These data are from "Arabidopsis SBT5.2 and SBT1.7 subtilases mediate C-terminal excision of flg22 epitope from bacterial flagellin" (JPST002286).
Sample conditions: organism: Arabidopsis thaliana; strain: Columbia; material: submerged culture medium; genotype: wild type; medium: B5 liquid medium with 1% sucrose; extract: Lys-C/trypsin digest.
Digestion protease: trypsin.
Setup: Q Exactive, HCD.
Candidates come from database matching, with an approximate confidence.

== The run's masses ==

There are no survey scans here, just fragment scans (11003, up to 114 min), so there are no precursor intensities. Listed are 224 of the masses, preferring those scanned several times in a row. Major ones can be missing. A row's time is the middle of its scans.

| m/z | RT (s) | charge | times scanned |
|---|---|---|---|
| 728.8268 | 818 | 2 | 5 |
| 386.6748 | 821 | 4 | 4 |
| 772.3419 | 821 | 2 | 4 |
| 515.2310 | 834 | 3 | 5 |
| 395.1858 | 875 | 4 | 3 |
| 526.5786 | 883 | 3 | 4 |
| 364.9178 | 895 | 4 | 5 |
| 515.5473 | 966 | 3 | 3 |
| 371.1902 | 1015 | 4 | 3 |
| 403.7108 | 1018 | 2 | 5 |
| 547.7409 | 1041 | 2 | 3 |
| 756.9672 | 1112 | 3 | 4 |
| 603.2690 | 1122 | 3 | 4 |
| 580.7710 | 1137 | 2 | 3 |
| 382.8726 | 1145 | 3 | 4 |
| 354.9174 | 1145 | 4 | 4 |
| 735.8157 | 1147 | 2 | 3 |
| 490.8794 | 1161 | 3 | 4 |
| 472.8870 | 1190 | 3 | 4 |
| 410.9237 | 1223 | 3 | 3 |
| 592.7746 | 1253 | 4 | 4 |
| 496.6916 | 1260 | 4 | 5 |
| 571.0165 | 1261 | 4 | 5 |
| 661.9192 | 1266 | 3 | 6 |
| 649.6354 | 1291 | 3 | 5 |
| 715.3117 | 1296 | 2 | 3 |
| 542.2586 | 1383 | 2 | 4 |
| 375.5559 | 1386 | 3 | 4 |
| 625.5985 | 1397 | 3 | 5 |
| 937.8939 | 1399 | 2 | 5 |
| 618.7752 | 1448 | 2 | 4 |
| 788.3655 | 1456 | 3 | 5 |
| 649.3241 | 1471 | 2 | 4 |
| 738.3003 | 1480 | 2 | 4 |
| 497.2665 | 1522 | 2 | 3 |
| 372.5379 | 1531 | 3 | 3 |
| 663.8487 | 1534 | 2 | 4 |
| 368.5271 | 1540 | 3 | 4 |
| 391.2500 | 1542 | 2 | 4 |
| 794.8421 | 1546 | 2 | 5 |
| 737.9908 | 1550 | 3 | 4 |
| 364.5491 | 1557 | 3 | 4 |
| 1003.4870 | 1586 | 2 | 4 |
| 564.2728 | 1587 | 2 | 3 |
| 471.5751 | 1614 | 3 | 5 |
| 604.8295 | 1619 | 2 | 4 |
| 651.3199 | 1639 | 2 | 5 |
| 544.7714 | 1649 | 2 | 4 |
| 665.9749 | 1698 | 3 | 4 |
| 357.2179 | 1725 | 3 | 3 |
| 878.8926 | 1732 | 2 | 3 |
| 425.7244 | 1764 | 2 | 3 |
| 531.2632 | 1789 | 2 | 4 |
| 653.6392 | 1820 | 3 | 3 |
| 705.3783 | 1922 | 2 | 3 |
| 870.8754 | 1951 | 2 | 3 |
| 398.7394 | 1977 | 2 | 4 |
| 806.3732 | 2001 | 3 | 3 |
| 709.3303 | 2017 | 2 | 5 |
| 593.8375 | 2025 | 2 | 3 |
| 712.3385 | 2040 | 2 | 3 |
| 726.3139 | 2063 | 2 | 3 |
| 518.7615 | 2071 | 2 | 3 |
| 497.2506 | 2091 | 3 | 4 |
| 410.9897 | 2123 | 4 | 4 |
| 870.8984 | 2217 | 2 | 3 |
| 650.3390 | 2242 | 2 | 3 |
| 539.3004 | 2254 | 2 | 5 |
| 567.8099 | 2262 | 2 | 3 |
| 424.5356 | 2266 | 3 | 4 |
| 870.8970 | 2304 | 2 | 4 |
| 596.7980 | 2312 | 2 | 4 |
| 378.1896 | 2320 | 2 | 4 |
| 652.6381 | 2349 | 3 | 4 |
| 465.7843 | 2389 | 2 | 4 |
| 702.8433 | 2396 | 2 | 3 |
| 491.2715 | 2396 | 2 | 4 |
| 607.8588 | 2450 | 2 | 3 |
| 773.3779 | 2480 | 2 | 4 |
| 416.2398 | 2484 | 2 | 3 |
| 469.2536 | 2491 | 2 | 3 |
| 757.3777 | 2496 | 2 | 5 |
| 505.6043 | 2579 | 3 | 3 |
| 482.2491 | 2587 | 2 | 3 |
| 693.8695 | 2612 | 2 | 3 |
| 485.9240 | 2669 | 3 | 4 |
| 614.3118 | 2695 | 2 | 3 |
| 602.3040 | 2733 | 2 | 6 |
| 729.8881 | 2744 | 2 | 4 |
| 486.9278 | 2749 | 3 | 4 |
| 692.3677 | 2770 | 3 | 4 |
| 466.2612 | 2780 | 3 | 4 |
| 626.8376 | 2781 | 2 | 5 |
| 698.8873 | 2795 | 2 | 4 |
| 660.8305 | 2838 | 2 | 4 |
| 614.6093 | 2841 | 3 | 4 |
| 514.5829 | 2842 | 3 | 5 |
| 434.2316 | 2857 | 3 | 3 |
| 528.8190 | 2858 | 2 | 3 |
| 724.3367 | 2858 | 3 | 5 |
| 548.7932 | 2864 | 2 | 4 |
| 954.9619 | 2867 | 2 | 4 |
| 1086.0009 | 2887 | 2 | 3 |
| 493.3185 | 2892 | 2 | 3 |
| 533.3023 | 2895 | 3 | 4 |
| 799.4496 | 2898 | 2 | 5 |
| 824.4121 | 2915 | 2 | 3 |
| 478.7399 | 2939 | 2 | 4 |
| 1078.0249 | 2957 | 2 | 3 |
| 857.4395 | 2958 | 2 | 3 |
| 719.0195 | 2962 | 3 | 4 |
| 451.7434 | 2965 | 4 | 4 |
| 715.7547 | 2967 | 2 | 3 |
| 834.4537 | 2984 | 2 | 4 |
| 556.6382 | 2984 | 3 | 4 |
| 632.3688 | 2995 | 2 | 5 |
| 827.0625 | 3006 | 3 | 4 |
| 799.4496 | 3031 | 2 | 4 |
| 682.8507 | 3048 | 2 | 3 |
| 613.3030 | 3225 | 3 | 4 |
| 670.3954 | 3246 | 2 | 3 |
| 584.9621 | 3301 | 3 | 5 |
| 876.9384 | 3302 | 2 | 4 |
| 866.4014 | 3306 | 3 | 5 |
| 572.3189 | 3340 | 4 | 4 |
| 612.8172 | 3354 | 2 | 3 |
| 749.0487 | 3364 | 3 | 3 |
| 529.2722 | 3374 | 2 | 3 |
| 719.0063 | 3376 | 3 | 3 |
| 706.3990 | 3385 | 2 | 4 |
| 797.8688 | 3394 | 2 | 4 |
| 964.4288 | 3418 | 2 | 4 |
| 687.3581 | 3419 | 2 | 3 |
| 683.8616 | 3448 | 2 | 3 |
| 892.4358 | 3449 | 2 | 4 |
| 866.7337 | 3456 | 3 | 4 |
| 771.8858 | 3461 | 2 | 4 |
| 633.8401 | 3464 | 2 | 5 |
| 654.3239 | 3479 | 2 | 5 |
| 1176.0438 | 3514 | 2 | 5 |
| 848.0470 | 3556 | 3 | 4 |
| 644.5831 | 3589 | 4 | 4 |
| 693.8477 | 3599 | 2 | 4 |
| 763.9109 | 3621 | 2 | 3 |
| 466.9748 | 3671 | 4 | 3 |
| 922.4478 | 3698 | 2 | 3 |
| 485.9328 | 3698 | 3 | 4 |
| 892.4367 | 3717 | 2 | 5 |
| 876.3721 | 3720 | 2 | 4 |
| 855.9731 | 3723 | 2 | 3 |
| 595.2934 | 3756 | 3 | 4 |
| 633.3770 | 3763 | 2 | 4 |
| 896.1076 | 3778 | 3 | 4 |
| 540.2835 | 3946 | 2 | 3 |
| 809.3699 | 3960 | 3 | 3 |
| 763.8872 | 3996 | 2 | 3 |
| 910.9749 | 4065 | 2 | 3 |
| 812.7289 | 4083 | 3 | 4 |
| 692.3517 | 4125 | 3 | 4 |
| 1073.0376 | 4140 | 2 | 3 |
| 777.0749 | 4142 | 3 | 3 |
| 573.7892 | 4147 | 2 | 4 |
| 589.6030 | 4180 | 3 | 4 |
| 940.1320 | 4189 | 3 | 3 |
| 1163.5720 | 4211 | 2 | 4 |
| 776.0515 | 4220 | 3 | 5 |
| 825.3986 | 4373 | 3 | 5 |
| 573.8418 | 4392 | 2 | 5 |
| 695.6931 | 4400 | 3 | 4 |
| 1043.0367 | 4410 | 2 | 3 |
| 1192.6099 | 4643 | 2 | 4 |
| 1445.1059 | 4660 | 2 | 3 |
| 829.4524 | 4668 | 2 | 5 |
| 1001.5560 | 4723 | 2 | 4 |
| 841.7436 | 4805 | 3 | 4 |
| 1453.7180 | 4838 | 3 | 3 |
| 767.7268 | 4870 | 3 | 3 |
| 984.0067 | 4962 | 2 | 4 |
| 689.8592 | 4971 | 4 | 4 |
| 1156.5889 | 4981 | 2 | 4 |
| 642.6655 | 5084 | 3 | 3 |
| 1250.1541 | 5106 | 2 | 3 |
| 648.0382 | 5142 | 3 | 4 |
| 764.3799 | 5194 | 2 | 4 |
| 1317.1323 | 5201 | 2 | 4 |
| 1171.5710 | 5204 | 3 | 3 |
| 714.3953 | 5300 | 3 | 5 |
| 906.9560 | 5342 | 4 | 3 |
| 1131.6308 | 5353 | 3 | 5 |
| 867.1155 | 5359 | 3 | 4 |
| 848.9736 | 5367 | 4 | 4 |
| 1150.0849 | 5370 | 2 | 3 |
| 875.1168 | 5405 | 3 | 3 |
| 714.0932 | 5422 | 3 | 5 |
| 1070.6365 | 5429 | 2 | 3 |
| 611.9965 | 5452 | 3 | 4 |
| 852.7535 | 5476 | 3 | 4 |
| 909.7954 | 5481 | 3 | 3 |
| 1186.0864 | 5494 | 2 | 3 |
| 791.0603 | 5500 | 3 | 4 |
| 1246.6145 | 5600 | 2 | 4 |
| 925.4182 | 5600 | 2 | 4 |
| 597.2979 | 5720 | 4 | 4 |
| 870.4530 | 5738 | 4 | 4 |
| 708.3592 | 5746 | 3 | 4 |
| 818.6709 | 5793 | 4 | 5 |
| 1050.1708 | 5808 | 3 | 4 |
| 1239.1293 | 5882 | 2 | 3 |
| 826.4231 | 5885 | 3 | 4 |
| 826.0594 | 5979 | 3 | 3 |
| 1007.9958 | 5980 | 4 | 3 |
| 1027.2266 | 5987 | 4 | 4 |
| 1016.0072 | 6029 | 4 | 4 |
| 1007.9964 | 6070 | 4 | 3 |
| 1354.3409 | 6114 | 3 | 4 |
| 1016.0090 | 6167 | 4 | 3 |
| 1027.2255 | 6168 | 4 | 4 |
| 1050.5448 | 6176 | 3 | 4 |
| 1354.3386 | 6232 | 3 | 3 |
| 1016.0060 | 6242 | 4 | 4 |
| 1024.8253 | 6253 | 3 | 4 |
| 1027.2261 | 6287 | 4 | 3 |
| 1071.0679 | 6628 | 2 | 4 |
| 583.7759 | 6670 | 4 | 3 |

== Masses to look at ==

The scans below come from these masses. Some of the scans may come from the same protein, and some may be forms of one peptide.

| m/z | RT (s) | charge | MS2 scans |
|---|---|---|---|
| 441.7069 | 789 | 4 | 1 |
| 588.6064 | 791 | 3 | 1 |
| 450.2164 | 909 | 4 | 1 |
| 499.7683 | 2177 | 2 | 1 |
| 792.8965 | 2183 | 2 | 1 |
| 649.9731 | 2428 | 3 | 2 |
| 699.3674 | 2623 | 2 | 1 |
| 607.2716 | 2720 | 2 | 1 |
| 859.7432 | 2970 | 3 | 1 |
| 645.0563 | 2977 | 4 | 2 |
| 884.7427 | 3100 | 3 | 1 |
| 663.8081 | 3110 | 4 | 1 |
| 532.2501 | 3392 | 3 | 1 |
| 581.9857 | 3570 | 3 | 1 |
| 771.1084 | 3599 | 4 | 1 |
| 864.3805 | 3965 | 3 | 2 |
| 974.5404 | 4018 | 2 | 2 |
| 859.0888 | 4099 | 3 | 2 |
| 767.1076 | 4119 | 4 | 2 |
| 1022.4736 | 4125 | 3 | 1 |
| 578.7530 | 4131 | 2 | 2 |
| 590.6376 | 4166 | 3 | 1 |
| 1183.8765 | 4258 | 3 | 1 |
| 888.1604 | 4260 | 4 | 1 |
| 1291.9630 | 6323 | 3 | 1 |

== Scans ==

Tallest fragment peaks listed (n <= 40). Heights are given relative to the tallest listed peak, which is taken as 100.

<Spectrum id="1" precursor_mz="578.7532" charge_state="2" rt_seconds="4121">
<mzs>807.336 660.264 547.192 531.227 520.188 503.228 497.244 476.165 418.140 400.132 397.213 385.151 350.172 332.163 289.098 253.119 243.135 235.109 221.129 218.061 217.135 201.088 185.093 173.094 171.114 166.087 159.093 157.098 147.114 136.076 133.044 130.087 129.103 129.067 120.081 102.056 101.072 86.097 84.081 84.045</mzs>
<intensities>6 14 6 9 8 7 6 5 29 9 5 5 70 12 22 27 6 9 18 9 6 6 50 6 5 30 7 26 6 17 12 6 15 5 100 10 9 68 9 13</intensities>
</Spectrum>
Peptide matches: {"C[+57.0215]GAEIEFPSF": 0.99}
Annotation: 84.045 [imm E-H2O]; 86.097 [imm L/I]; 101.072 [internal GA-CO]; 102.056 [imm E]; 120.081 [imm F]; 129.067 [internal GA]; 133.044 [a1]; 157.098 [internal PS-CO]; 166.087 [y1]; 173.094 [internal AE-CO]; 185.093 [internal PS]; 201.088 [internal AE]; 218.061 [b2]; 235.109 [y2-H2O]; 243.135 [internal EI]; 253.119 [y2]; 289.098 [b3]; 332.163 [y3-H2O]; 350.172 [y3]; 400.132 [b4-H2O]; 418.140 [b4]; 497.244 [y4]; 503.228 [a5]; 531.227 [b5]; 660.264 [b6]; 807.336 [b7]

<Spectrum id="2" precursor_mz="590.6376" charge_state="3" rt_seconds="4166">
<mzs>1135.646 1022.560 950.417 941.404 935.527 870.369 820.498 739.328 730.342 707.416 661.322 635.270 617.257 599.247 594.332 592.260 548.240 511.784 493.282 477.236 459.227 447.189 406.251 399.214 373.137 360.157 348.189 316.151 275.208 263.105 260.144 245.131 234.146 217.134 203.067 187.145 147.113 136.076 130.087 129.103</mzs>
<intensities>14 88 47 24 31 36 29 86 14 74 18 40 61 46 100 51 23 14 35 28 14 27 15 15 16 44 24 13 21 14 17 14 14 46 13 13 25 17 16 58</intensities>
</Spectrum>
Peptide matches: {"PFDSSTISDLLTSMKK": 0.99}
Annotation: 129.103 [y1-H2O]; 130.087 [y1-NH3]; 147.113 [y1]; 203.067 [internal DS]; 217.134 [a2]; 245.131 [b2]; 260.144 [internal MK]; 263.105 [internal FD]; 275.208 [y2]; 316.151 [internal ISD]; 360.157 [b3]; 406.251 [y3]; 447.189 [b4]; 493.282 [y4]; 511.784 [y9++]; 594.332 [y5]; 617.257 [b6-H2O]; 635.270 [b6]; 707.416 [y6]; 730.342 [b7-H2O]; 820.498 [y7]; 935.527 [y8]; 950.417 [b9]; 1022.560 [y9]; 1135.646 [y10]

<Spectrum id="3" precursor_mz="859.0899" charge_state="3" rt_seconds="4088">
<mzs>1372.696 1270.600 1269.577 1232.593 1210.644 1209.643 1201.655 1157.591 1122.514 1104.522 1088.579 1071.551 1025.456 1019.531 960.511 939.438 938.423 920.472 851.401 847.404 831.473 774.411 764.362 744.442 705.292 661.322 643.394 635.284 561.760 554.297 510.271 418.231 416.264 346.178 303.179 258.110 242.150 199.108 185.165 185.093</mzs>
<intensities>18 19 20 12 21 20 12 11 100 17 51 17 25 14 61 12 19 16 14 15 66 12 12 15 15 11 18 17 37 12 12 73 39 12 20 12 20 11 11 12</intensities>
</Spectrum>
Peptide matches: {"VLDSYTIQVSSLFPSSSSC[+57.0215]VPSSK": 0.90}
Annotation: 185.093 [internal PS]; 185.165 [a2]; 242.150 [internal IQ]; 418.231 [y4]; 561.760 [y11++]; 635.284 [y12++]; 661.322 [b6-H2O]; 764.362 [y7]; 774.411 [b7-H2O]; 851.401 [y8]; 920.472 [b8]; 938.423 [y9]; 1019.531 [b9]; 1025.456 [y10]; 1088.579 [b10-H2O]; 1122.514 [y11]; 1269.577 [y12]

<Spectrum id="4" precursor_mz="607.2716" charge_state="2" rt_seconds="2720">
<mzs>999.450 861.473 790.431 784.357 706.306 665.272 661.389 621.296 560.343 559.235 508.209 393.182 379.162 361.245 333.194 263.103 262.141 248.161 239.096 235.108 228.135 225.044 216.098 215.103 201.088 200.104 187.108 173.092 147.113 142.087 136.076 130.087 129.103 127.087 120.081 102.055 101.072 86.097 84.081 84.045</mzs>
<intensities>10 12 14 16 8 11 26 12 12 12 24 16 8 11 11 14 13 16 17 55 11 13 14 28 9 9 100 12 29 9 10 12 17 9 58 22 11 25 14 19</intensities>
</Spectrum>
Peptide matches: {"DVTNYIDMDK": 0.99}
Annotation: 84.081 [imm K-NH3]; 86.097 [imm L/I]; 129.103 [y1-H2O]; 130.087 [y1-NH3]; 136.076 [imm Y]; 147.113 [y1]; 187.108 [a2]; 215.103 [b2]; 262.141 [y2]; 379.162 [internal TNY]; 393.182 [y3]; 508.209 [y4]; 621.296 [y5]; 784.357 [y6]; 999.450 [y8]

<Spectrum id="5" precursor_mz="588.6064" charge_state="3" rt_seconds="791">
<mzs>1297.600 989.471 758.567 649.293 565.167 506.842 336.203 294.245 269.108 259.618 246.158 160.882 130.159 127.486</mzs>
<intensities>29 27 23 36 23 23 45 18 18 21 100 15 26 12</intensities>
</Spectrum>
Peptide matches: {"VVHMHGAC[+57.0215]SHLSSDAR": 0.60, "anything else": 0.40}
Annotation: 246.158 [y2]; 259.618 [y5-NH3++]; 269.108 [internal HM]; 336.203 [b3]; 649.293 [y12++]

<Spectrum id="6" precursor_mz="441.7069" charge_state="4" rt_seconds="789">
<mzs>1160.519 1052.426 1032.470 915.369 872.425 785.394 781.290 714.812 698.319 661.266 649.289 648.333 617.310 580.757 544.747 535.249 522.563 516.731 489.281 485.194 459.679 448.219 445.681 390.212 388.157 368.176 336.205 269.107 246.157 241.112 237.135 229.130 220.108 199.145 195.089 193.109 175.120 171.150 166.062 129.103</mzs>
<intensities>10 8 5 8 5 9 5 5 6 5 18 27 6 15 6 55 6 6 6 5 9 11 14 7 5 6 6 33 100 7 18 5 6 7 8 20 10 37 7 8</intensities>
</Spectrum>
Peptide matches: {"VVHMHGAC[+57.0215]SHLSSDAR": 0.99}
Annotation: 171.150 [a2]; 175.120 [y1]; 195.089 [internal HG]; 199.145 [b2]; 229.130 [y2-NH3]; 237.135 [internal VH]; 241.112 [internal HM-CO]; 246.157 [y2]; 269.107 [internal HM]; 336.205 [b3]; 368.176 [internal VHM]; 448.219 [y4]; 516.731 [y9++]; 522.563 [y14+++]; 535.249 [y5]; 580.757 [y11++]; 648.333 [y6]; 649.289 [y12++]; 714.812 [y13++]; 785.394 [y7]; 872.425 [y8]; 1160.519 [y11]

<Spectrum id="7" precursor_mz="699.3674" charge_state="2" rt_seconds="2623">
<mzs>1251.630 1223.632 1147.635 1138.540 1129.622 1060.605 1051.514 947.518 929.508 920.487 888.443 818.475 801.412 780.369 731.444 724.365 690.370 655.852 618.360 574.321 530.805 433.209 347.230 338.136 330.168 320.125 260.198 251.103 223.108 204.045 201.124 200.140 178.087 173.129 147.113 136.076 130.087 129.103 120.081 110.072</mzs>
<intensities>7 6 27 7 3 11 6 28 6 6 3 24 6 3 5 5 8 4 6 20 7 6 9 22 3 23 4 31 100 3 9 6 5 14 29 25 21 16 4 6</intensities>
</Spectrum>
Peptide matches: {"SYSLESIRDSIK": 0.99}
Annotation: 129.103 [y1-H2O]; 130.087 [y1-NH3]; 136.076 [imm Y]; 147.113 [y1]; 173.129 [internal SL-CO]; 201.124 [internal SL]; 223.108 [a2]; 251.103 [b2]; 260.198 [y2]; 320.125 [b3-H2O]; 330.168 [internal SLE]; 338.136 [b3]; 347.230 [y3]; 433.209 [b4-H2O]; 530.805 [y9++]; 574.321 [y10++]; 618.360 [y5]; 655.852 [y11++]; 690.370 [parent-H2O++]; 731.444 [y6]; 818.475 [y7]; 929.508 [y8-H2O]; 947.518 [y8]; 1051.514 [b9]; 1060.605 [y9]; 1129.622 [y10-H2O]; 1138.540 [b10]; 1147.635 [y10]; 1223.632 [a11]; 1251.630 [b11]

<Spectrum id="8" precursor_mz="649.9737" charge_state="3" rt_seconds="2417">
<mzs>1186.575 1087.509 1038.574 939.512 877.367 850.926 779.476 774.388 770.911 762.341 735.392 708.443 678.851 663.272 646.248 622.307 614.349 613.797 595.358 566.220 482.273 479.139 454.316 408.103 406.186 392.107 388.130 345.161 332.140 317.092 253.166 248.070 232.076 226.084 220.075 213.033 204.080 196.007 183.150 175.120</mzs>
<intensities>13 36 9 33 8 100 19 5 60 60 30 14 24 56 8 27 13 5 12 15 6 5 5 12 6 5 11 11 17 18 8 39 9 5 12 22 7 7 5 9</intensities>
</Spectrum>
Peptide matches: {"SC[+57.0215]C[+57.0215]ALIRPIDVPC[+57.0215]AC[+57.0215]R": 0.99}
Annotation: 175.120 [y1]; 204.080 [internal C[+57.0215]A-CO]; 220.075 [a2]; 232.076 [internal C[+57.0215]A]; 248.070 [b2]; 332.140 [y5++]; 345.161 [internal C[+57.0215]AL]; 392.107 [internal C[+57.0215]C[+57.0215]A]; 406.186 [y3]; 408.103 [b3]; 454.316 [internal ALIR]; 479.139 [b4]; 482.273 [internal RPID]; 566.220 [y4]; 613.797 [y10-NH3++]; 622.307 [y10++]; 646.248 [y5-NH3]; 663.272 [y5]; 678.851 [y11++]; 735.392 [y12++]; 762.341 [y6]; 770.911 [y13++]; 850.926 [y14++]; 877.367 [y7]; 1087.509 [y9]; 1186.575 [b10]

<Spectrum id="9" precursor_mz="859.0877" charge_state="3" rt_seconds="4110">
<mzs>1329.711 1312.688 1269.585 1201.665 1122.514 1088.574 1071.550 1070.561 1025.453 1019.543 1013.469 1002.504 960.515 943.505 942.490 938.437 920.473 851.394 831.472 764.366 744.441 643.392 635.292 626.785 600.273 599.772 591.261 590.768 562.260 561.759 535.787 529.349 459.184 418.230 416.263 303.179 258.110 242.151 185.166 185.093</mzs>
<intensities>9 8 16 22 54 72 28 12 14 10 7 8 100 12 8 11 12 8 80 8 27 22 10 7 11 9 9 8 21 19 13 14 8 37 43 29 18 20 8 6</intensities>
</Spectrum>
Same precursor as scan 3 and at about the same time. The peaks in common include that scan's y7, y8, y9, y10, y11, y11++, y12 and y12++.
Peptide matches: {"VLDSYTIQVSSLFPSSSSC[+57.0215]VPSSK": 0.90}
Annotation: 185.166 [a2]; 418.230 [y4]; 561.759 [y11++]; 562.260 [y11++ isotope]; 626.785 [y12-NH3++]; 635.292 [y12++]; 764.366 [y7]; 851.394 [y8]; 920.473 [b8]; 938.437 [y9]; 1002.504 [b9-NH3]; 1019.543 [b9]; 1025.453 [y10]; 1088.574 [b10-H2O]; 1122.514 [y11]; 1269.585 [y12]

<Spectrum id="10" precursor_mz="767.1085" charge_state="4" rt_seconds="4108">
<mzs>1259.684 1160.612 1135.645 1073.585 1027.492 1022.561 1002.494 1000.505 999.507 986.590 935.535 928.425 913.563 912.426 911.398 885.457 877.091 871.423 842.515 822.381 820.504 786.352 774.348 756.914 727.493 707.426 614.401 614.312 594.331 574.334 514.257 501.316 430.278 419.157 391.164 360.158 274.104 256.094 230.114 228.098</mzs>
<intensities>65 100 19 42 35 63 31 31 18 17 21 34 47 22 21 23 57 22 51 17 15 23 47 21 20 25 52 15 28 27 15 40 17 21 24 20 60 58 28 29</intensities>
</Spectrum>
Against scan 2, the neutral mass is about 1295.51 Da heavier. Recurring here: that scan's y5, y7, y8, y9 and y10.
Peptide matches: {"DGTYPSNC[+57.0215]DASKPFDSSTISDLLTSMKK": 0.90}
Annotation: 256.094 [b3-H2O]; 274.104 [b3]; 360.158 [internal PFD]; 419.157 [b4-H2O]; 594.331 [y5]; 820.504 [y7]; 877.091 [y24+++]; 885.457 [y16++]; 935.535 [y8]; 1022.561 [y9]; 1135.645 [y10]

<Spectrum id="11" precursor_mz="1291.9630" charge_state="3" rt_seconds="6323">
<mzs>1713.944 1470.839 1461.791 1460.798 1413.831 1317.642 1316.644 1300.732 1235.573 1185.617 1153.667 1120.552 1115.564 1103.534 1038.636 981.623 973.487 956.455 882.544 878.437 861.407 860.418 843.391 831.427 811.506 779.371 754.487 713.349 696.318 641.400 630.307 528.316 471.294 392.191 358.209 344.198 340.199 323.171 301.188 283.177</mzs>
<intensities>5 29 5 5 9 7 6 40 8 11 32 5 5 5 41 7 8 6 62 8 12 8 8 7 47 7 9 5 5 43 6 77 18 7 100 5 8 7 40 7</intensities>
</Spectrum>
Peptide matches: {"FTLTNSDVLEDVYFGC[+57.0215]GENNQGLFDGVAGLLGLGPGK": 0.99}
Annotation: 283.177 [y3-H2O]; 301.188 [y3]; 340.199 [y4-H2O]; 344.198 [b3-H2O]; 358.209 [y4]; 471.294 [y5]; 528.316 [y6]; 641.400 [y7]; 754.487 [y8]; 779.371 [b7]; 811.506 [y9]; 860.418 [b8-H2O]; 861.407 [b8-NH3]; 878.437 [b8]; 882.544 [y10]; 981.623 [y11]; 1038.636 [y12]; 1103.534 [b10-NH3]; 1115.564 [y23++]; 1120.552 [b10]; 1153.667 [y13]; 1235.573 [b11]; 1300.732 [y14]; 1316.644 [b12-H2O]; 1317.642 [b12-NH3]; 1413.831 [y15]; 1470.839 [y16]

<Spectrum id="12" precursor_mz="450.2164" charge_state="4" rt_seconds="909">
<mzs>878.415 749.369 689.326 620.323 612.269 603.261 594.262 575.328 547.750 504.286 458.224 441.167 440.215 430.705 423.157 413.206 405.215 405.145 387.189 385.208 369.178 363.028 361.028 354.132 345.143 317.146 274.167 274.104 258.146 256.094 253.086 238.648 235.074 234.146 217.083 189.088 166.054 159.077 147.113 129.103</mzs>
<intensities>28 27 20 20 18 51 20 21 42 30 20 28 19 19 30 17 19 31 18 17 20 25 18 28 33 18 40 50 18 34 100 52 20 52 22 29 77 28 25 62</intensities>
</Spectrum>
Peptide matches: {"FKEVAESEEEKEESK": 0.99}
Annotation: 129.103 [y1-H2O]; 147.113 [y1]; 234.146 [y2]; 369.178 [internal EEK-H2O]; 387.189 [internal EEK]; 405.215 [b3]; 430.705 [y7-H2O++]; 504.286 [b4]; 547.750 [y9++]; 603.261 [y10-H2O++]; 612.269 [y10++]; 620.323 [y5]; 749.369 [y6]; 878.415 [y7]

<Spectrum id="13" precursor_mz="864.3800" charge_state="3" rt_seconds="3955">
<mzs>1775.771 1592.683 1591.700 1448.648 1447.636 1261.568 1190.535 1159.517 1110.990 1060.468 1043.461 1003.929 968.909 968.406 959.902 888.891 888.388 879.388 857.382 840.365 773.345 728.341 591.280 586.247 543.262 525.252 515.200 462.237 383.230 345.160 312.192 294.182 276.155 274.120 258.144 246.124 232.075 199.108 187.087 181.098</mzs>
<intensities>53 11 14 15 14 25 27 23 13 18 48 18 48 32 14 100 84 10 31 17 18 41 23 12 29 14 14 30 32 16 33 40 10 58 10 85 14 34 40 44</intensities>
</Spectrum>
Peptide matches: {"SWPTLAC[+57.0215]PSGSGEAFWEHEWEK": 0.99}
Annotation: 181.098 [internal PT-H2O]; 199.108 [internal PT]; 232.075 [internal AC[+57.0215]]; 246.124 [a2]; 258.144 [y2-H2O]; 274.120 [b2]; 276.155 [y2]; 294.182 [internal PTL-H2O]; 312.192 [internal PTL]; 345.160 [internal LAC[+57.0215]]; 383.230 [internal PTLA]; 462.237 [y3]; 543.262 [internal PTLAC[+57.0215]]; 591.280 [y4]; 728.341 [y5]; 773.345 [y20+++]; 857.382 [y6]; 879.388 [y15-H2O++]; 888.388 [y15++]; 888.891 [y15++ isotope]; 968.406 [y16++]; 968.909 [y16++ isotope]; 1003.929 [y17++]; 1043.461 [y7]; 1060.468 [y18++]; 1110.990 [y19++]; 1159.517 [y20++]; 1190.535 [y8]; 1261.568 [y9]; 1447.636 [y11]; 1448.648 [y11 isotope]; 1591.700 [y13]; 1775.771 [y15]

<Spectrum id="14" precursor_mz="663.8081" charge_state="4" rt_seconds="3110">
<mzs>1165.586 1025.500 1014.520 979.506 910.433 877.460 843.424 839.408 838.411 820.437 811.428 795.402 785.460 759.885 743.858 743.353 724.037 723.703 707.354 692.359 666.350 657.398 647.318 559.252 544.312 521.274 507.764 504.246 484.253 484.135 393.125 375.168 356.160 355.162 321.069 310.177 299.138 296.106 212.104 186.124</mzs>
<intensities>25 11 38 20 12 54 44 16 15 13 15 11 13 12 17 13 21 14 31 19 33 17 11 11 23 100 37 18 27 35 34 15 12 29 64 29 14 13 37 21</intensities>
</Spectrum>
Peptide matches: {"C[+57.0215]C[+57.0215]YPNSGKPAADFGIHGLWPNYK": 0.99}
Annotation: 186.124 [internal GK]; 212.104 [internal PN]; 299.138 [internal PNS]; 310.177 [y2]; 321.069 [b2]; 355.162 [internal PAAD]; 356.160 [internal PNSG]; 375.168 [internal YPN]; 484.135 [b3]; 484.253 [internal PNSGK]; 504.246 [y4-NH3]; 507.764 [y8++]; 521.274 [y4]; 559.252 [internal PAADFG]; 666.350 [y11++]; 707.354 [y5]; 723.703 [y20+++]; 724.037 [y20+++ isotope]; 820.437 [y6]; 843.424 [y15++]; 877.460 [y7]; 979.506 [y18++]; 1014.520 [y8]

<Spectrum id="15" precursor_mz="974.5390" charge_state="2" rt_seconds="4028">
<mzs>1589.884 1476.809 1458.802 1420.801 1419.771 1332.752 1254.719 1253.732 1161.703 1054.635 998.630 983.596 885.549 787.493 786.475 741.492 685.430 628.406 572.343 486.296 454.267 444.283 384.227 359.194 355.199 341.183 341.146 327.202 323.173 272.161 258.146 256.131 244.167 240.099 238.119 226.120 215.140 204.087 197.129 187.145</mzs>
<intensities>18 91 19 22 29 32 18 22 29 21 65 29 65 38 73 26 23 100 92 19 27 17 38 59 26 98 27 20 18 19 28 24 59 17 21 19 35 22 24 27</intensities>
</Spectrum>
Peptide matches: {"SGITLGSGNYIVTIGIGTPK": 0.99}
Annotation: 187.145 [internal IT-CO]; 197.129 [internal IT-H2O]; 215.140 [internal IT]; 238.119 [internal GTP-H2O]; 244.167 [y2]; 256.131 [internal GTP]; 258.146 [b3]; 272.161 [internal GIT]; 327.202 [y3-H2O]; 341.183 [b4-H2O]; 359.194 [b4]; 384.227 [y4-H2O]; 454.267 [b5-H2O]; 572.343 [y6]; 685.430 [y7]; 786.475 [y8]; 885.549 [y9]; 998.630 [y10]; 1161.703 [y11]; 1332.752 [y13]; 1419.771 [y14]; 1458.802 [y15-H2O]; 1476.809 [y15]; 1589.884 [y16]

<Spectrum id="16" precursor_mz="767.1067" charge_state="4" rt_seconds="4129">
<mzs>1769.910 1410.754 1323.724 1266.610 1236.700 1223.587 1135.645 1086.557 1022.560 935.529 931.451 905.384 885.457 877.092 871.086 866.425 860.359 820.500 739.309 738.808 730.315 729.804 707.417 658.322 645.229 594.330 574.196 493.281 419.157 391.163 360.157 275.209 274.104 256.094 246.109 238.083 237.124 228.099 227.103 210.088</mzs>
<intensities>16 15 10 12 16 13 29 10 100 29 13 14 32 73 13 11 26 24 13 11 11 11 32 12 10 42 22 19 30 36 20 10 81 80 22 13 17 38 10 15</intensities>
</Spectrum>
The same precursor as scan 10 and at about the same time. Shared peaks include scan 10's b3, y5, y7, y8, y9, y10, y16++ and y24+++.
Peptide matches: {"DGTYPSNC[+57.0215]DASKPFDSSTISDLLTSMKK": 0.99}
Annotation: 246.109 [a3]; 256.094 [b3-H2O]; 274.104 [b3]; 275.209 [y2]; 360.157 [internal PFD]; 419.157 [b4-H2O]; 493.281 [y4]; 574.196 [internal PSNC[+57.0215]D]; 594.330 [y5]; 645.229 [internal PSNC[+57.0215]DA]; 707.417 [y6]; 820.500 [y7]; 877.092 [y24+++]; 885.457 [y16++]; 931.451 [y25+++]; 935.529 [y8]; 1022.560 [y9]; 1135.645 [y10]; 1236.700 [y11]; 1266.610 [y23++]; 1323.724 [y12]; 1410.754 [y13]; 1769.910 [y16]

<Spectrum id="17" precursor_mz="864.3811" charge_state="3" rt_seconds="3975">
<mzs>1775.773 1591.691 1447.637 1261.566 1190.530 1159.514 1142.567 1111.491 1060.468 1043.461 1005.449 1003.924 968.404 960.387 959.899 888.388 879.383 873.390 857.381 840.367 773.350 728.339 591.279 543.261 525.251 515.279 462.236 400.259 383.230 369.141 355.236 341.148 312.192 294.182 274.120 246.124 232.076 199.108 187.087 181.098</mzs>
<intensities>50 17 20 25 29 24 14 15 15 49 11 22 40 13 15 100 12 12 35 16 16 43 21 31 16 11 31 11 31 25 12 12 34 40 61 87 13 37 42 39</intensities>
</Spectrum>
The same precursor as scan 13 and at about the same time. Recurring here: that scan's y13, y15, y15++, y16++, y17++, y18++, y20++ and y20+++.
Peptide matches: {"SWPTLAC[+57.0215]PSGSGEAFWEHEWEK": 0.99}
Annotation: 181.098 [internal PT-H2O]; 199.108 [internal PT]; 232.076 [internal AC[+57.0215]]; 246.124 [a2]; 274.120 [b2]; 294.182 [internal PTL-H2O]; 312.192 [internal PTL]; 383.230 [internal PTLA]; 462.236 [y3]; 543.261 [internal PTLAC[+57.0215]]; 591.279 [y4]; 728.339 [y5]; 773.350 [y20+++]; 857.381 [y6]; 879.383 [y15-H2O++]; 888.388 [y15++]; 959.899 [y16-NH3++]; 968.404 [y16++]; 1003.924 [y17++]; 1043.461 [y7]; 1060.468 [y18++]; 1159.514 [y20++]; 1190.530 [y8]; 1261.566 [y9]; 1447.637 [y11]; 1591.691 [y13]; 1775.773 [y15]

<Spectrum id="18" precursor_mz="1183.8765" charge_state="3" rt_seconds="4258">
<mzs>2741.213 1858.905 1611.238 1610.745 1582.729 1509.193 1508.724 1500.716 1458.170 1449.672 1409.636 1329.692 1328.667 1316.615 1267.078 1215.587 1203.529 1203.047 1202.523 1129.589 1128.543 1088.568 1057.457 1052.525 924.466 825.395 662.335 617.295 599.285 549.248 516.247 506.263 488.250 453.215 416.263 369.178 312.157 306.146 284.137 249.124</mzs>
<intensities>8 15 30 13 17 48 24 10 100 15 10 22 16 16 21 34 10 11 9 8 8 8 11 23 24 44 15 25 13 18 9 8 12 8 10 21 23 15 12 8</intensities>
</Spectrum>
Peptide matches: {"ESIGFTPWVEC[+57.0215]NRDGSGNSQLYQVYLC[+57.0215]VDR": 0.90}
Annotation: 249.124 [internal FT]; 306.146 [internal GFT]; 312.157 [b3-H2O]; 369.178 [b4-H2O]; 516.247 [b5-H2O]; 549.248 [y4]; 599.285 [y9-H2O++]; 617.295 [b6-H2O]; 662.335 [y5]; 825.395 [y6]; 924.466 [y7]; 1052.525 [y8]; 1128.543 [b10-H2O]; 1202.523 [y20++]; 1215.587 [y9]; 1267.078 [y21++]; 1316.615 [y22++]; 1328.667 [y10]; 1409.636 [y23++]; 1449.672 [y24-NH3++]; 1458.170 [y24++]; 1508.724 [y25++]; 1610.745 [y27++]; 1611.238 [y27++ isotope]; 1858.905 [y16]

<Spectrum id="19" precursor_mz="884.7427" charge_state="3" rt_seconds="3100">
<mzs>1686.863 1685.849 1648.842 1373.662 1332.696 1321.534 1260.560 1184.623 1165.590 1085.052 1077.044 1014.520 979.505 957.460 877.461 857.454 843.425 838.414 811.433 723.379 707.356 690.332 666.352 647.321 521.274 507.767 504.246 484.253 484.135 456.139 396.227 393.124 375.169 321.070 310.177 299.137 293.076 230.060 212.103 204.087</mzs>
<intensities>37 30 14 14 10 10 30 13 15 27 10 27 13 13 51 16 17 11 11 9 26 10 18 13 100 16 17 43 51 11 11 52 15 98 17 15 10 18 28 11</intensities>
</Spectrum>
The same neutral mass as scan 14, in a different charge state and at about the same time. Recurring here: that scan's y4, y5, y7, y8, y8++, y11++, y15++ and y18++.
Peptide matches: {"C[+57.0215]C[+57.0215]YPNSGKPAADFGIHGLWPNYK": 0.99}
Annotation: 212.103 [internal PN]; 293.076 [a2]; 299.137 [internal PNS]; 310.177 [y2]; 321.070 [b2]; 375.169 [internal YPN]; 456.139 [a3]; 484.135 [b3]; 484.253 [internal PNSGK]; 504.246 [y4-NH3]; 507.767 [y8++]; 521.274 [y4]; 666.352 [y11++]; 690.332 [y5-NH3]; 707.356 [y5]; 843.425 [y15++]; 877.461 [y7]; 979.505 [y18++]; 1014.520 [y8]; 1085.052 [y20++]; 1184.623 [y10]; 1321.534 [b12]; 1685.849 [y15]; 1686.863 [y15 isotope]

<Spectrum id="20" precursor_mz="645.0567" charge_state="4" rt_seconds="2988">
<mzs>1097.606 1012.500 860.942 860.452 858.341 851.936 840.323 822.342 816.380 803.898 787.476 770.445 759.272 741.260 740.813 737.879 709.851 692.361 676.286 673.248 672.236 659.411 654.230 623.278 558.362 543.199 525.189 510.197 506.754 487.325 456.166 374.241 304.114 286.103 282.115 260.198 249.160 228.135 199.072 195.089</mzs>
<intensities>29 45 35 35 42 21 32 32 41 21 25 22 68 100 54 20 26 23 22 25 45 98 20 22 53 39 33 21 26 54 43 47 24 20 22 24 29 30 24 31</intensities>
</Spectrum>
Peptide matches: {"HGTC[+57.0215]SESVIDQHEYFQTALNLK": 0.99}
Annotation: 195.089 [b2]; 228.135 [internal LN]; 260.198 [y2]; 286.103 [internal SES-H2O]; 304.114 [internal SES]; 374.241 [y3]; 456.166 [b4]; 487.325 [y4]; 510.197 [internal DQHE]; 525.189 [b5-H2O]; 543.199 [b5]; 558.362 [y5]; 654.230 [b6-H2O]; 659.411 [y6]; 672.236 [b6]; 676.286 [b12++]; 737.879 [y12-NH3++]; 740.813 [b13++]; 741.260 [b7-H2O]; 759.272 [b7]; 770.445 [y7-NH3]; 787.476 [y7]; 803.898 [y13++]; 822.342 [b14++]; 840.323 [b8-H2O]; 851.936 [y14-NH3++]; 858.341 [b8]; 860.452 [y14++]; 1097.606 [y9]

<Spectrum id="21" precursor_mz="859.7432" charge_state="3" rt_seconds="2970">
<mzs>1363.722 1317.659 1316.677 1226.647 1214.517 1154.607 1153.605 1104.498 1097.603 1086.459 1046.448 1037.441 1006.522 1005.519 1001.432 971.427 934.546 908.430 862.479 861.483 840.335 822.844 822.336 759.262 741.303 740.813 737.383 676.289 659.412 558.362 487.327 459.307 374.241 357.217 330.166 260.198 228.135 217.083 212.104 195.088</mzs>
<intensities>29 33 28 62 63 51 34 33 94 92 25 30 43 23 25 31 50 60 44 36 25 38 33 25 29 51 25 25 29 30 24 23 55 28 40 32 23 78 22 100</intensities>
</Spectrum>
Same neutral mass as scan 20, at another charge and at about the same time. Shared peaks include that scan's b13++, b14++, y2, y3, y4, y5, y6 and y9.
Peptide matches: {"HGTC[+57.0215]SESVIDQHEYFQTALNLK": 0.99}
Annotation: 195.088 [b2]; 217.083 [internal SE]; 228.135 [internal LN]; 260.198 [y2]; 357.217 [y3-NH3]; 374.241 [y3]; 487.327 [y4]; 558.362 [y5]; 659.412 [y6]; 676.289 [b12++]; 737.383 [y12-H2O++]; 740.813 [b13++]; 822.336 [b14++]; 822.844 [b14++ isotope]; 840.335 [b8-H2O]; 934.546 [y8]; 971.427 [b9]; 1001.432 [b17-H2O++]; 1037.441 [b18-NH3++]; 1086.459 [b10]; 1097.603 [y9]; 1214.517 [b11]; 1226.647 [y10]

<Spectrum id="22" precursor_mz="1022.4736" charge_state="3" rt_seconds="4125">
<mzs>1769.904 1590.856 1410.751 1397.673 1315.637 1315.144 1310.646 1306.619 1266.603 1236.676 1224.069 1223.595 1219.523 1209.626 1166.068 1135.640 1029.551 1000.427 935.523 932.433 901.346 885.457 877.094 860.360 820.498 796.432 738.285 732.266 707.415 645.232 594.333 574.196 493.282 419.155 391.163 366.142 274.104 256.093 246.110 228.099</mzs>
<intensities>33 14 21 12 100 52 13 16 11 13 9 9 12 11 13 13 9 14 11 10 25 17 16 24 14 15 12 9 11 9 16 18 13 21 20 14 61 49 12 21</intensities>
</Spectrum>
The same neutral mass as scan 16, at another charge and at about the same time. The peaks in common include that scan's y6, y7, y8, y10, y13, y16, y16++ and y23++.
Peptide matches: {"DGTYPSNC[+57.0215]DASKPFDSSTISDLLTSMKK": 0.90}
Annotation: 246.110 [a3]; 256.093 [b3-H2O]; 274.104 [b3]; 419.155 [b4-H2O]; 493.282 [y4]; 574.196 [internal PSNC[+57.0215]D]; 594.333 [y5]; 645.232 [internal PSNC[+57.0215]DA]; 707.415 [y6]; 820.498 [y7]; 885.457 [y16++]; 935.523 [y8]; 1135.640 [y10]; 1166.068 [y21++]; 1266.603 [y23++]; 1306.619 [y24-NH3++]; 1315.144 [y24++]; 1315.637 [y24++ isotope]; 1410.751 [y13]; 1769.904 [y16]

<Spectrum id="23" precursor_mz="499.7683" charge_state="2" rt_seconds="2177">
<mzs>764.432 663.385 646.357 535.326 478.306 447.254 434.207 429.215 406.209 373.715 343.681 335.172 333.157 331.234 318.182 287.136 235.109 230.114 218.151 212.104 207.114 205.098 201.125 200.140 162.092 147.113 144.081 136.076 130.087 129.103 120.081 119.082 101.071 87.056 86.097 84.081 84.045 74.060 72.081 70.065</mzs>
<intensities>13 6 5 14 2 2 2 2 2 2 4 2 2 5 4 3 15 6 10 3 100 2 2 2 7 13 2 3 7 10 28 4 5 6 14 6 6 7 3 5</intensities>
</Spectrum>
Peptide matches: {"SFTQGFLAK": 0.99}
Annotation: 74.060 [imm T]; 84.045 [imm Q-NH3]; 84.081 [imm K-NH3]; 86.097 [imm L/I]; 101.071 [imm Q]; 120.081 [imm F]; 129.103 [y1-H2O]; 130.087 [y1-NH3]; 147.113 [y1]; 200.140 [y2-H2O]; 201.125 [y2-NH3]; 205.098 [internal GF]; 207.114 [a2]; 212.104 [internal TQ-H2O]; 218.151 [y2]; 230.114 [internal TQ]; 235.109 [b2]; 287.136 [internal TQG]; 318.182 [internal GFL]; 331.234 [y3]; 333.157 [internal QGF]; 373.715 [y7-H2O++]; 434.207 [internal FTQG]; 447.254 [y8-H2O++]; 478.306 [y4]; 535.326 [y5]; 646.357 [y6-NH3]; 663.385 [y6]; 764.432 [y7]

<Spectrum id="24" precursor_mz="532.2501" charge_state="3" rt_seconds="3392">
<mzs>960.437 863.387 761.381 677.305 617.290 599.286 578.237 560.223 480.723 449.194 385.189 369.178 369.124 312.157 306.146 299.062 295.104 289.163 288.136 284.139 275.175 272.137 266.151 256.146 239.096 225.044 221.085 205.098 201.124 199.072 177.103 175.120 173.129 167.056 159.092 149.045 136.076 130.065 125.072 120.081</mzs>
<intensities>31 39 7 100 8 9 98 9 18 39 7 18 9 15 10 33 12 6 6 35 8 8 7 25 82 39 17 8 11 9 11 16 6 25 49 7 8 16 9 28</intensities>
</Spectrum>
Peptide matches: {"ESIGFTPWVEC[+57.0215]NR": 0.99}
Annotation: 120.081 [imm F]; 159.092 [imm W]; 173.129 [internal SI-CO]; 175.120 [y1]; 177.103 [internal GF-CO]; 199.072 [b2-H2O]; 201.124 [internal SI]; 205.098 [internal GF]; 256.146 [internal PW-CO]; 272.137 [y2-NH3]; 284.139 [internal PW]; 288.136 [internal GFT-H2O]; 289.163 [y2]; 306.146 [internal GFT]; 312.157 [b3-H2O]; 369.178 [b4-H2O]; 385.189 [internal TPW]; 449.194 [y3]; 480.723 [y7++]; 560.223 [y4-H2O]; 578.237 [y4]; 617.290 [b6-H2O]; 677.305 [y5]; 863.387 [y6]; 960.437 [y7]

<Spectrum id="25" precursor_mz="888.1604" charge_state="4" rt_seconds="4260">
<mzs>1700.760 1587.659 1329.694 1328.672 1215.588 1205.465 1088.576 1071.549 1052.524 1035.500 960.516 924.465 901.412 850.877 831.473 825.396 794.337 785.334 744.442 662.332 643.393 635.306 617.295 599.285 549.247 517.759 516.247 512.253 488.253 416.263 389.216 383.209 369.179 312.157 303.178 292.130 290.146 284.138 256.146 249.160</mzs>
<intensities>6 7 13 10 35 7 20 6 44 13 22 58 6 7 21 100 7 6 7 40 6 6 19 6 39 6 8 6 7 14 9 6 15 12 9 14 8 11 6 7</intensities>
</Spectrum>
Same neutral mass as scan 18, in a different charge state and at about the same time. Recurring here: that scan's y4, y5, y6, y7, y8, y9 and y10.
Peptide matches: {"ESIGFTPWVEC[+57.0215]NRDGSGNSQLYQVYLC[+57.0215]VDR": 0.90}
Annotation: 290.146 [y2]; 292.130 [internal YQ]; 312.157 [b3-H2O]; 369.179 [b4-H2O]; 383.209 [internal PWV]; 389.216 [y3]; 512.253 [internal PWVE]; 516.247 [b5-H2O]; 517.759 [y8-H2O++]; 549.247 [y4]; 617.295 [b6-H2O]; 635.306 [b6]; 662.332 [y5]; 825.396 [y6]; 924.465 [y7]; 1035.500 [y8-NH3]; 1052.524 [y8]; 1215.588 [y9]; 1328.672 [y10]

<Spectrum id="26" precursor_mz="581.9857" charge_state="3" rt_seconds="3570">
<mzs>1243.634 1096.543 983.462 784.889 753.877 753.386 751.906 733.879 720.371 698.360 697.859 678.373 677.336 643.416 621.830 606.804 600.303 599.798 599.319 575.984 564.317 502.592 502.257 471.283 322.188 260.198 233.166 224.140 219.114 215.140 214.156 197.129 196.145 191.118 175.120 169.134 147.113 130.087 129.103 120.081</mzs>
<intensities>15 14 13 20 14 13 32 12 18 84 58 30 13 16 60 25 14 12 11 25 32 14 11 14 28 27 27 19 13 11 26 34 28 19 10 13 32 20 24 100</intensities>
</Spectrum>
Peptide matches: {"QLFIDGEWREPILK": 0.99}
Annotation: 120.081 [imm F]; 129.103 [y1-H2O]; 130.087 [y1-NH3]; 147.113 [y1]; 214.156 [a2]; 224.140 [b2-H2O]; 260.198 [y2]; 471.283 [y7++]; 564.317 [y9++]; 575.984 [parent-H2O+++]; 599.319 [b5-H2O]; 600.303 [b5-NH3]; 621.830 [y10++]; 677.336 [b11-H2O++]; 678.373 [y11++]; 733.879 [b12-H2O++]; 751.906 [y12++]

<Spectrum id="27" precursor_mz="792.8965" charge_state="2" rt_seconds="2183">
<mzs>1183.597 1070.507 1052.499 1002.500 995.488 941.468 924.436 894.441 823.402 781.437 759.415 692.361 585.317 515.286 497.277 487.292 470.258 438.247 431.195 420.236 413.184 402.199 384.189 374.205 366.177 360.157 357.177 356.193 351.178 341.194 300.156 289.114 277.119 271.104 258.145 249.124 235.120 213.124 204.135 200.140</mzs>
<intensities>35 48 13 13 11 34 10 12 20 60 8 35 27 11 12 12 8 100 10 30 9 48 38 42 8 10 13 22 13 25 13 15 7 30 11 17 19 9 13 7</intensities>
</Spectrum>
Peptide matches: {"SGSGLIEC[+57.0215]PVFPHGK": 0.99}
Annotation: 204.135 [y2]; 235.120 [internal PH]; 258.145 [internal SGL]; 271.104 [b4-H2O]; 289.114 [b4]; 341.194 [y3]; 374.205 [a5]; 384.189 [b5-H2O]; 402.199 [b5]; 420.236 [y4-H2O]; 438.247 [y4]; 487.292 [a6]; 497.277 [b6-H2O]; 515.286 [b6]; 585.317 [y5]; 781.437 [y7]; 924.436 [y8-NH3]; 941.468 [y8]; 1052.499 [y9-H2O]; 1070.507 [y9]; 1183.597 [y10]

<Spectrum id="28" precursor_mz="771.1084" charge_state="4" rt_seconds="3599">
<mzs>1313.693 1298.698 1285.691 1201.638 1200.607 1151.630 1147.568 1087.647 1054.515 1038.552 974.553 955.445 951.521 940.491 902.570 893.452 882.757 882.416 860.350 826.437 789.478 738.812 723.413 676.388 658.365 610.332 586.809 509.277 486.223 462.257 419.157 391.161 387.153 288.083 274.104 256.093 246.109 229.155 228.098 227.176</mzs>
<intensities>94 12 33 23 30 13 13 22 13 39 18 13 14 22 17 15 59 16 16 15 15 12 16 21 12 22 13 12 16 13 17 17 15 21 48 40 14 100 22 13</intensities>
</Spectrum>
Relative to scan 10, this peptide measures about 16.00 Da heavier. The peaks in common include that scan's b3. Shifted by that mass, divided by the ion's charge: that scan's y8 to 951.521, y9 to 1038.552, y10 to 1151.630, y16++ to 893.452, y24+++ to 882.416.
Peptide matches: {"DGTYPSNC[+57.0215]DASKPFDSSTISDLLTSM[+15.9949]KK": 0.90}
Annotation: 246.109 [a3]; 256.093 [b3-H2O]; 274.104 [b3]; 419.157 [b4-H2O]; 509.277 [y4]; 723.413 [y6]; 882.416 [y24+++]; 893.452 [y16++]; 951.521 [y8]; 974.553 [y9-CH4SO]; 1038.552 [y9]; 1151.630 [y10]

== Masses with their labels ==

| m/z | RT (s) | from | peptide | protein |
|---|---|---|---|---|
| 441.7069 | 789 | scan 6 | VVHMHGAC[+57.0215]SHLSSDAR | AED1 |
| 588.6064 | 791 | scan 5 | VVHMHGAC[+57.0215]SHLSSDAR (uncertain) | AED1, if the peptide is right |
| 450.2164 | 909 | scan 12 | FKEVAESEEEKEESK | RANBP1A (or a close relative) |
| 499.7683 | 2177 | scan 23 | SFTQGFLAK | AED1 |
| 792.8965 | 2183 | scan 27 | SGSGLIEC[+57.0215]PVFPHGK | RNS1 |
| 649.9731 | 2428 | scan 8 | SC[+57.0215]C[+57.0215]ALIRPIDVPC[+57.0215]AC[+57.0215]R | At4g33550 (Q6NLG8) |
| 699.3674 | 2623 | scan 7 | SYSLESIRDSIK | RNS1 |
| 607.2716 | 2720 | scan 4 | DVTNYIDMDK | At4g33550 (Q6NLG8) |
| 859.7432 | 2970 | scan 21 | HGTC[+57.0215]SESVIDQHEYFQTALNLK | RNS1 |
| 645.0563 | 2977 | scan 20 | HGTC[+57.0215]SESVIDQHEYFQTALNLK | RNS1 |
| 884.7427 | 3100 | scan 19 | C[+57.0215]C[+57.0215]YPNSGKPAADFGIHGLWPNYK | RNS1 |
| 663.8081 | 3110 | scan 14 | C[+57.0215]C[+57.0215]YPNSGKPAADFGIHGLWPNYK | RNS1 |
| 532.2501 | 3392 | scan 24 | ESIGFTPWVEC[+57.0215]NR | RNS1 |
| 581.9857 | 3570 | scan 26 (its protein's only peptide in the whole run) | QLFIDGEWREPILK | ALDH10A8 (rests on one peptide) |
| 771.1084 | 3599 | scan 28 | DGTYPSNC[+57.0215]DASKPFDSSTISDLLTSM[+15.9949]KK | RNS1 |
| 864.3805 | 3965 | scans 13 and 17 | SWPTLAC[+57.0215]PSGSGEAFWEHEWEK | RNS1 |
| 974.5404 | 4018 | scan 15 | SGITLGSGNYIVTIGIGTPK | AED1 |
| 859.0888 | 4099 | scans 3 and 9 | VLDSYTIQVSSLFPSSSSC[+57.0215]VPSSK | AED1 |
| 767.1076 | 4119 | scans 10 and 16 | DGTYPSNC[+57.0215]DASKPFDSSTISDLLTSMKK | RNS1 |
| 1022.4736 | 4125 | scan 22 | DGTYPSNC[+57.0215]DASKPFDSSTISDLLTSMKK | RNS1 |
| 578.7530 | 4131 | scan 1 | C[+57.0215]GAEIEFPSF | RNS1 |
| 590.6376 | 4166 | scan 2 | PFDSSTISDLLTSMKK | RNS1 |
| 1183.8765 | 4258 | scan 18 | ESIGFTPWVEC[+57.0215]NRDGSGNSQLYQVYLC[+57.0215]VDR | RNS1 |
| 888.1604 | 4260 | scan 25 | ESIGFTPWVEC[+57.0215]NRDGSGNSQLYQVYLC[+57.0215]VDR | RNS1 |
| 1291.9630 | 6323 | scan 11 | FTLTNSDVLEDVYFGC[+57.0215]GENNQGLFDGVAGLLGLGPGK | AED1 |

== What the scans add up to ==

- Scans 1, 2, 7, 10, 13, 14, 16, 17, 18, 19, 20, 21, 22, 24, 25, 27 and 28: 10 peptides of Ribonuclease 1 (RNS1, P42813, Arabidopsis thaliana). These scans cover residues 50-144 and 164-230 of its 230 residues.
- Scans 3, 6, 9, 11, 15 and 23: 5 peptides of Aspartyl protease AED1 (AED1, Q9LEW3, Arabidopsis thaliana). These scans cover residues 34-57, 67-82, 123-142, 214-222 and 225-261 of its 464 residues. Scan 5 may belong here too.
- Scans 4 and 8: 2 peptides of At4g33550 (At4g33550, Q6NLG8, Arabidopsis thaliana). These scans cover residues 60-75 and 80-89 of its 130 residues.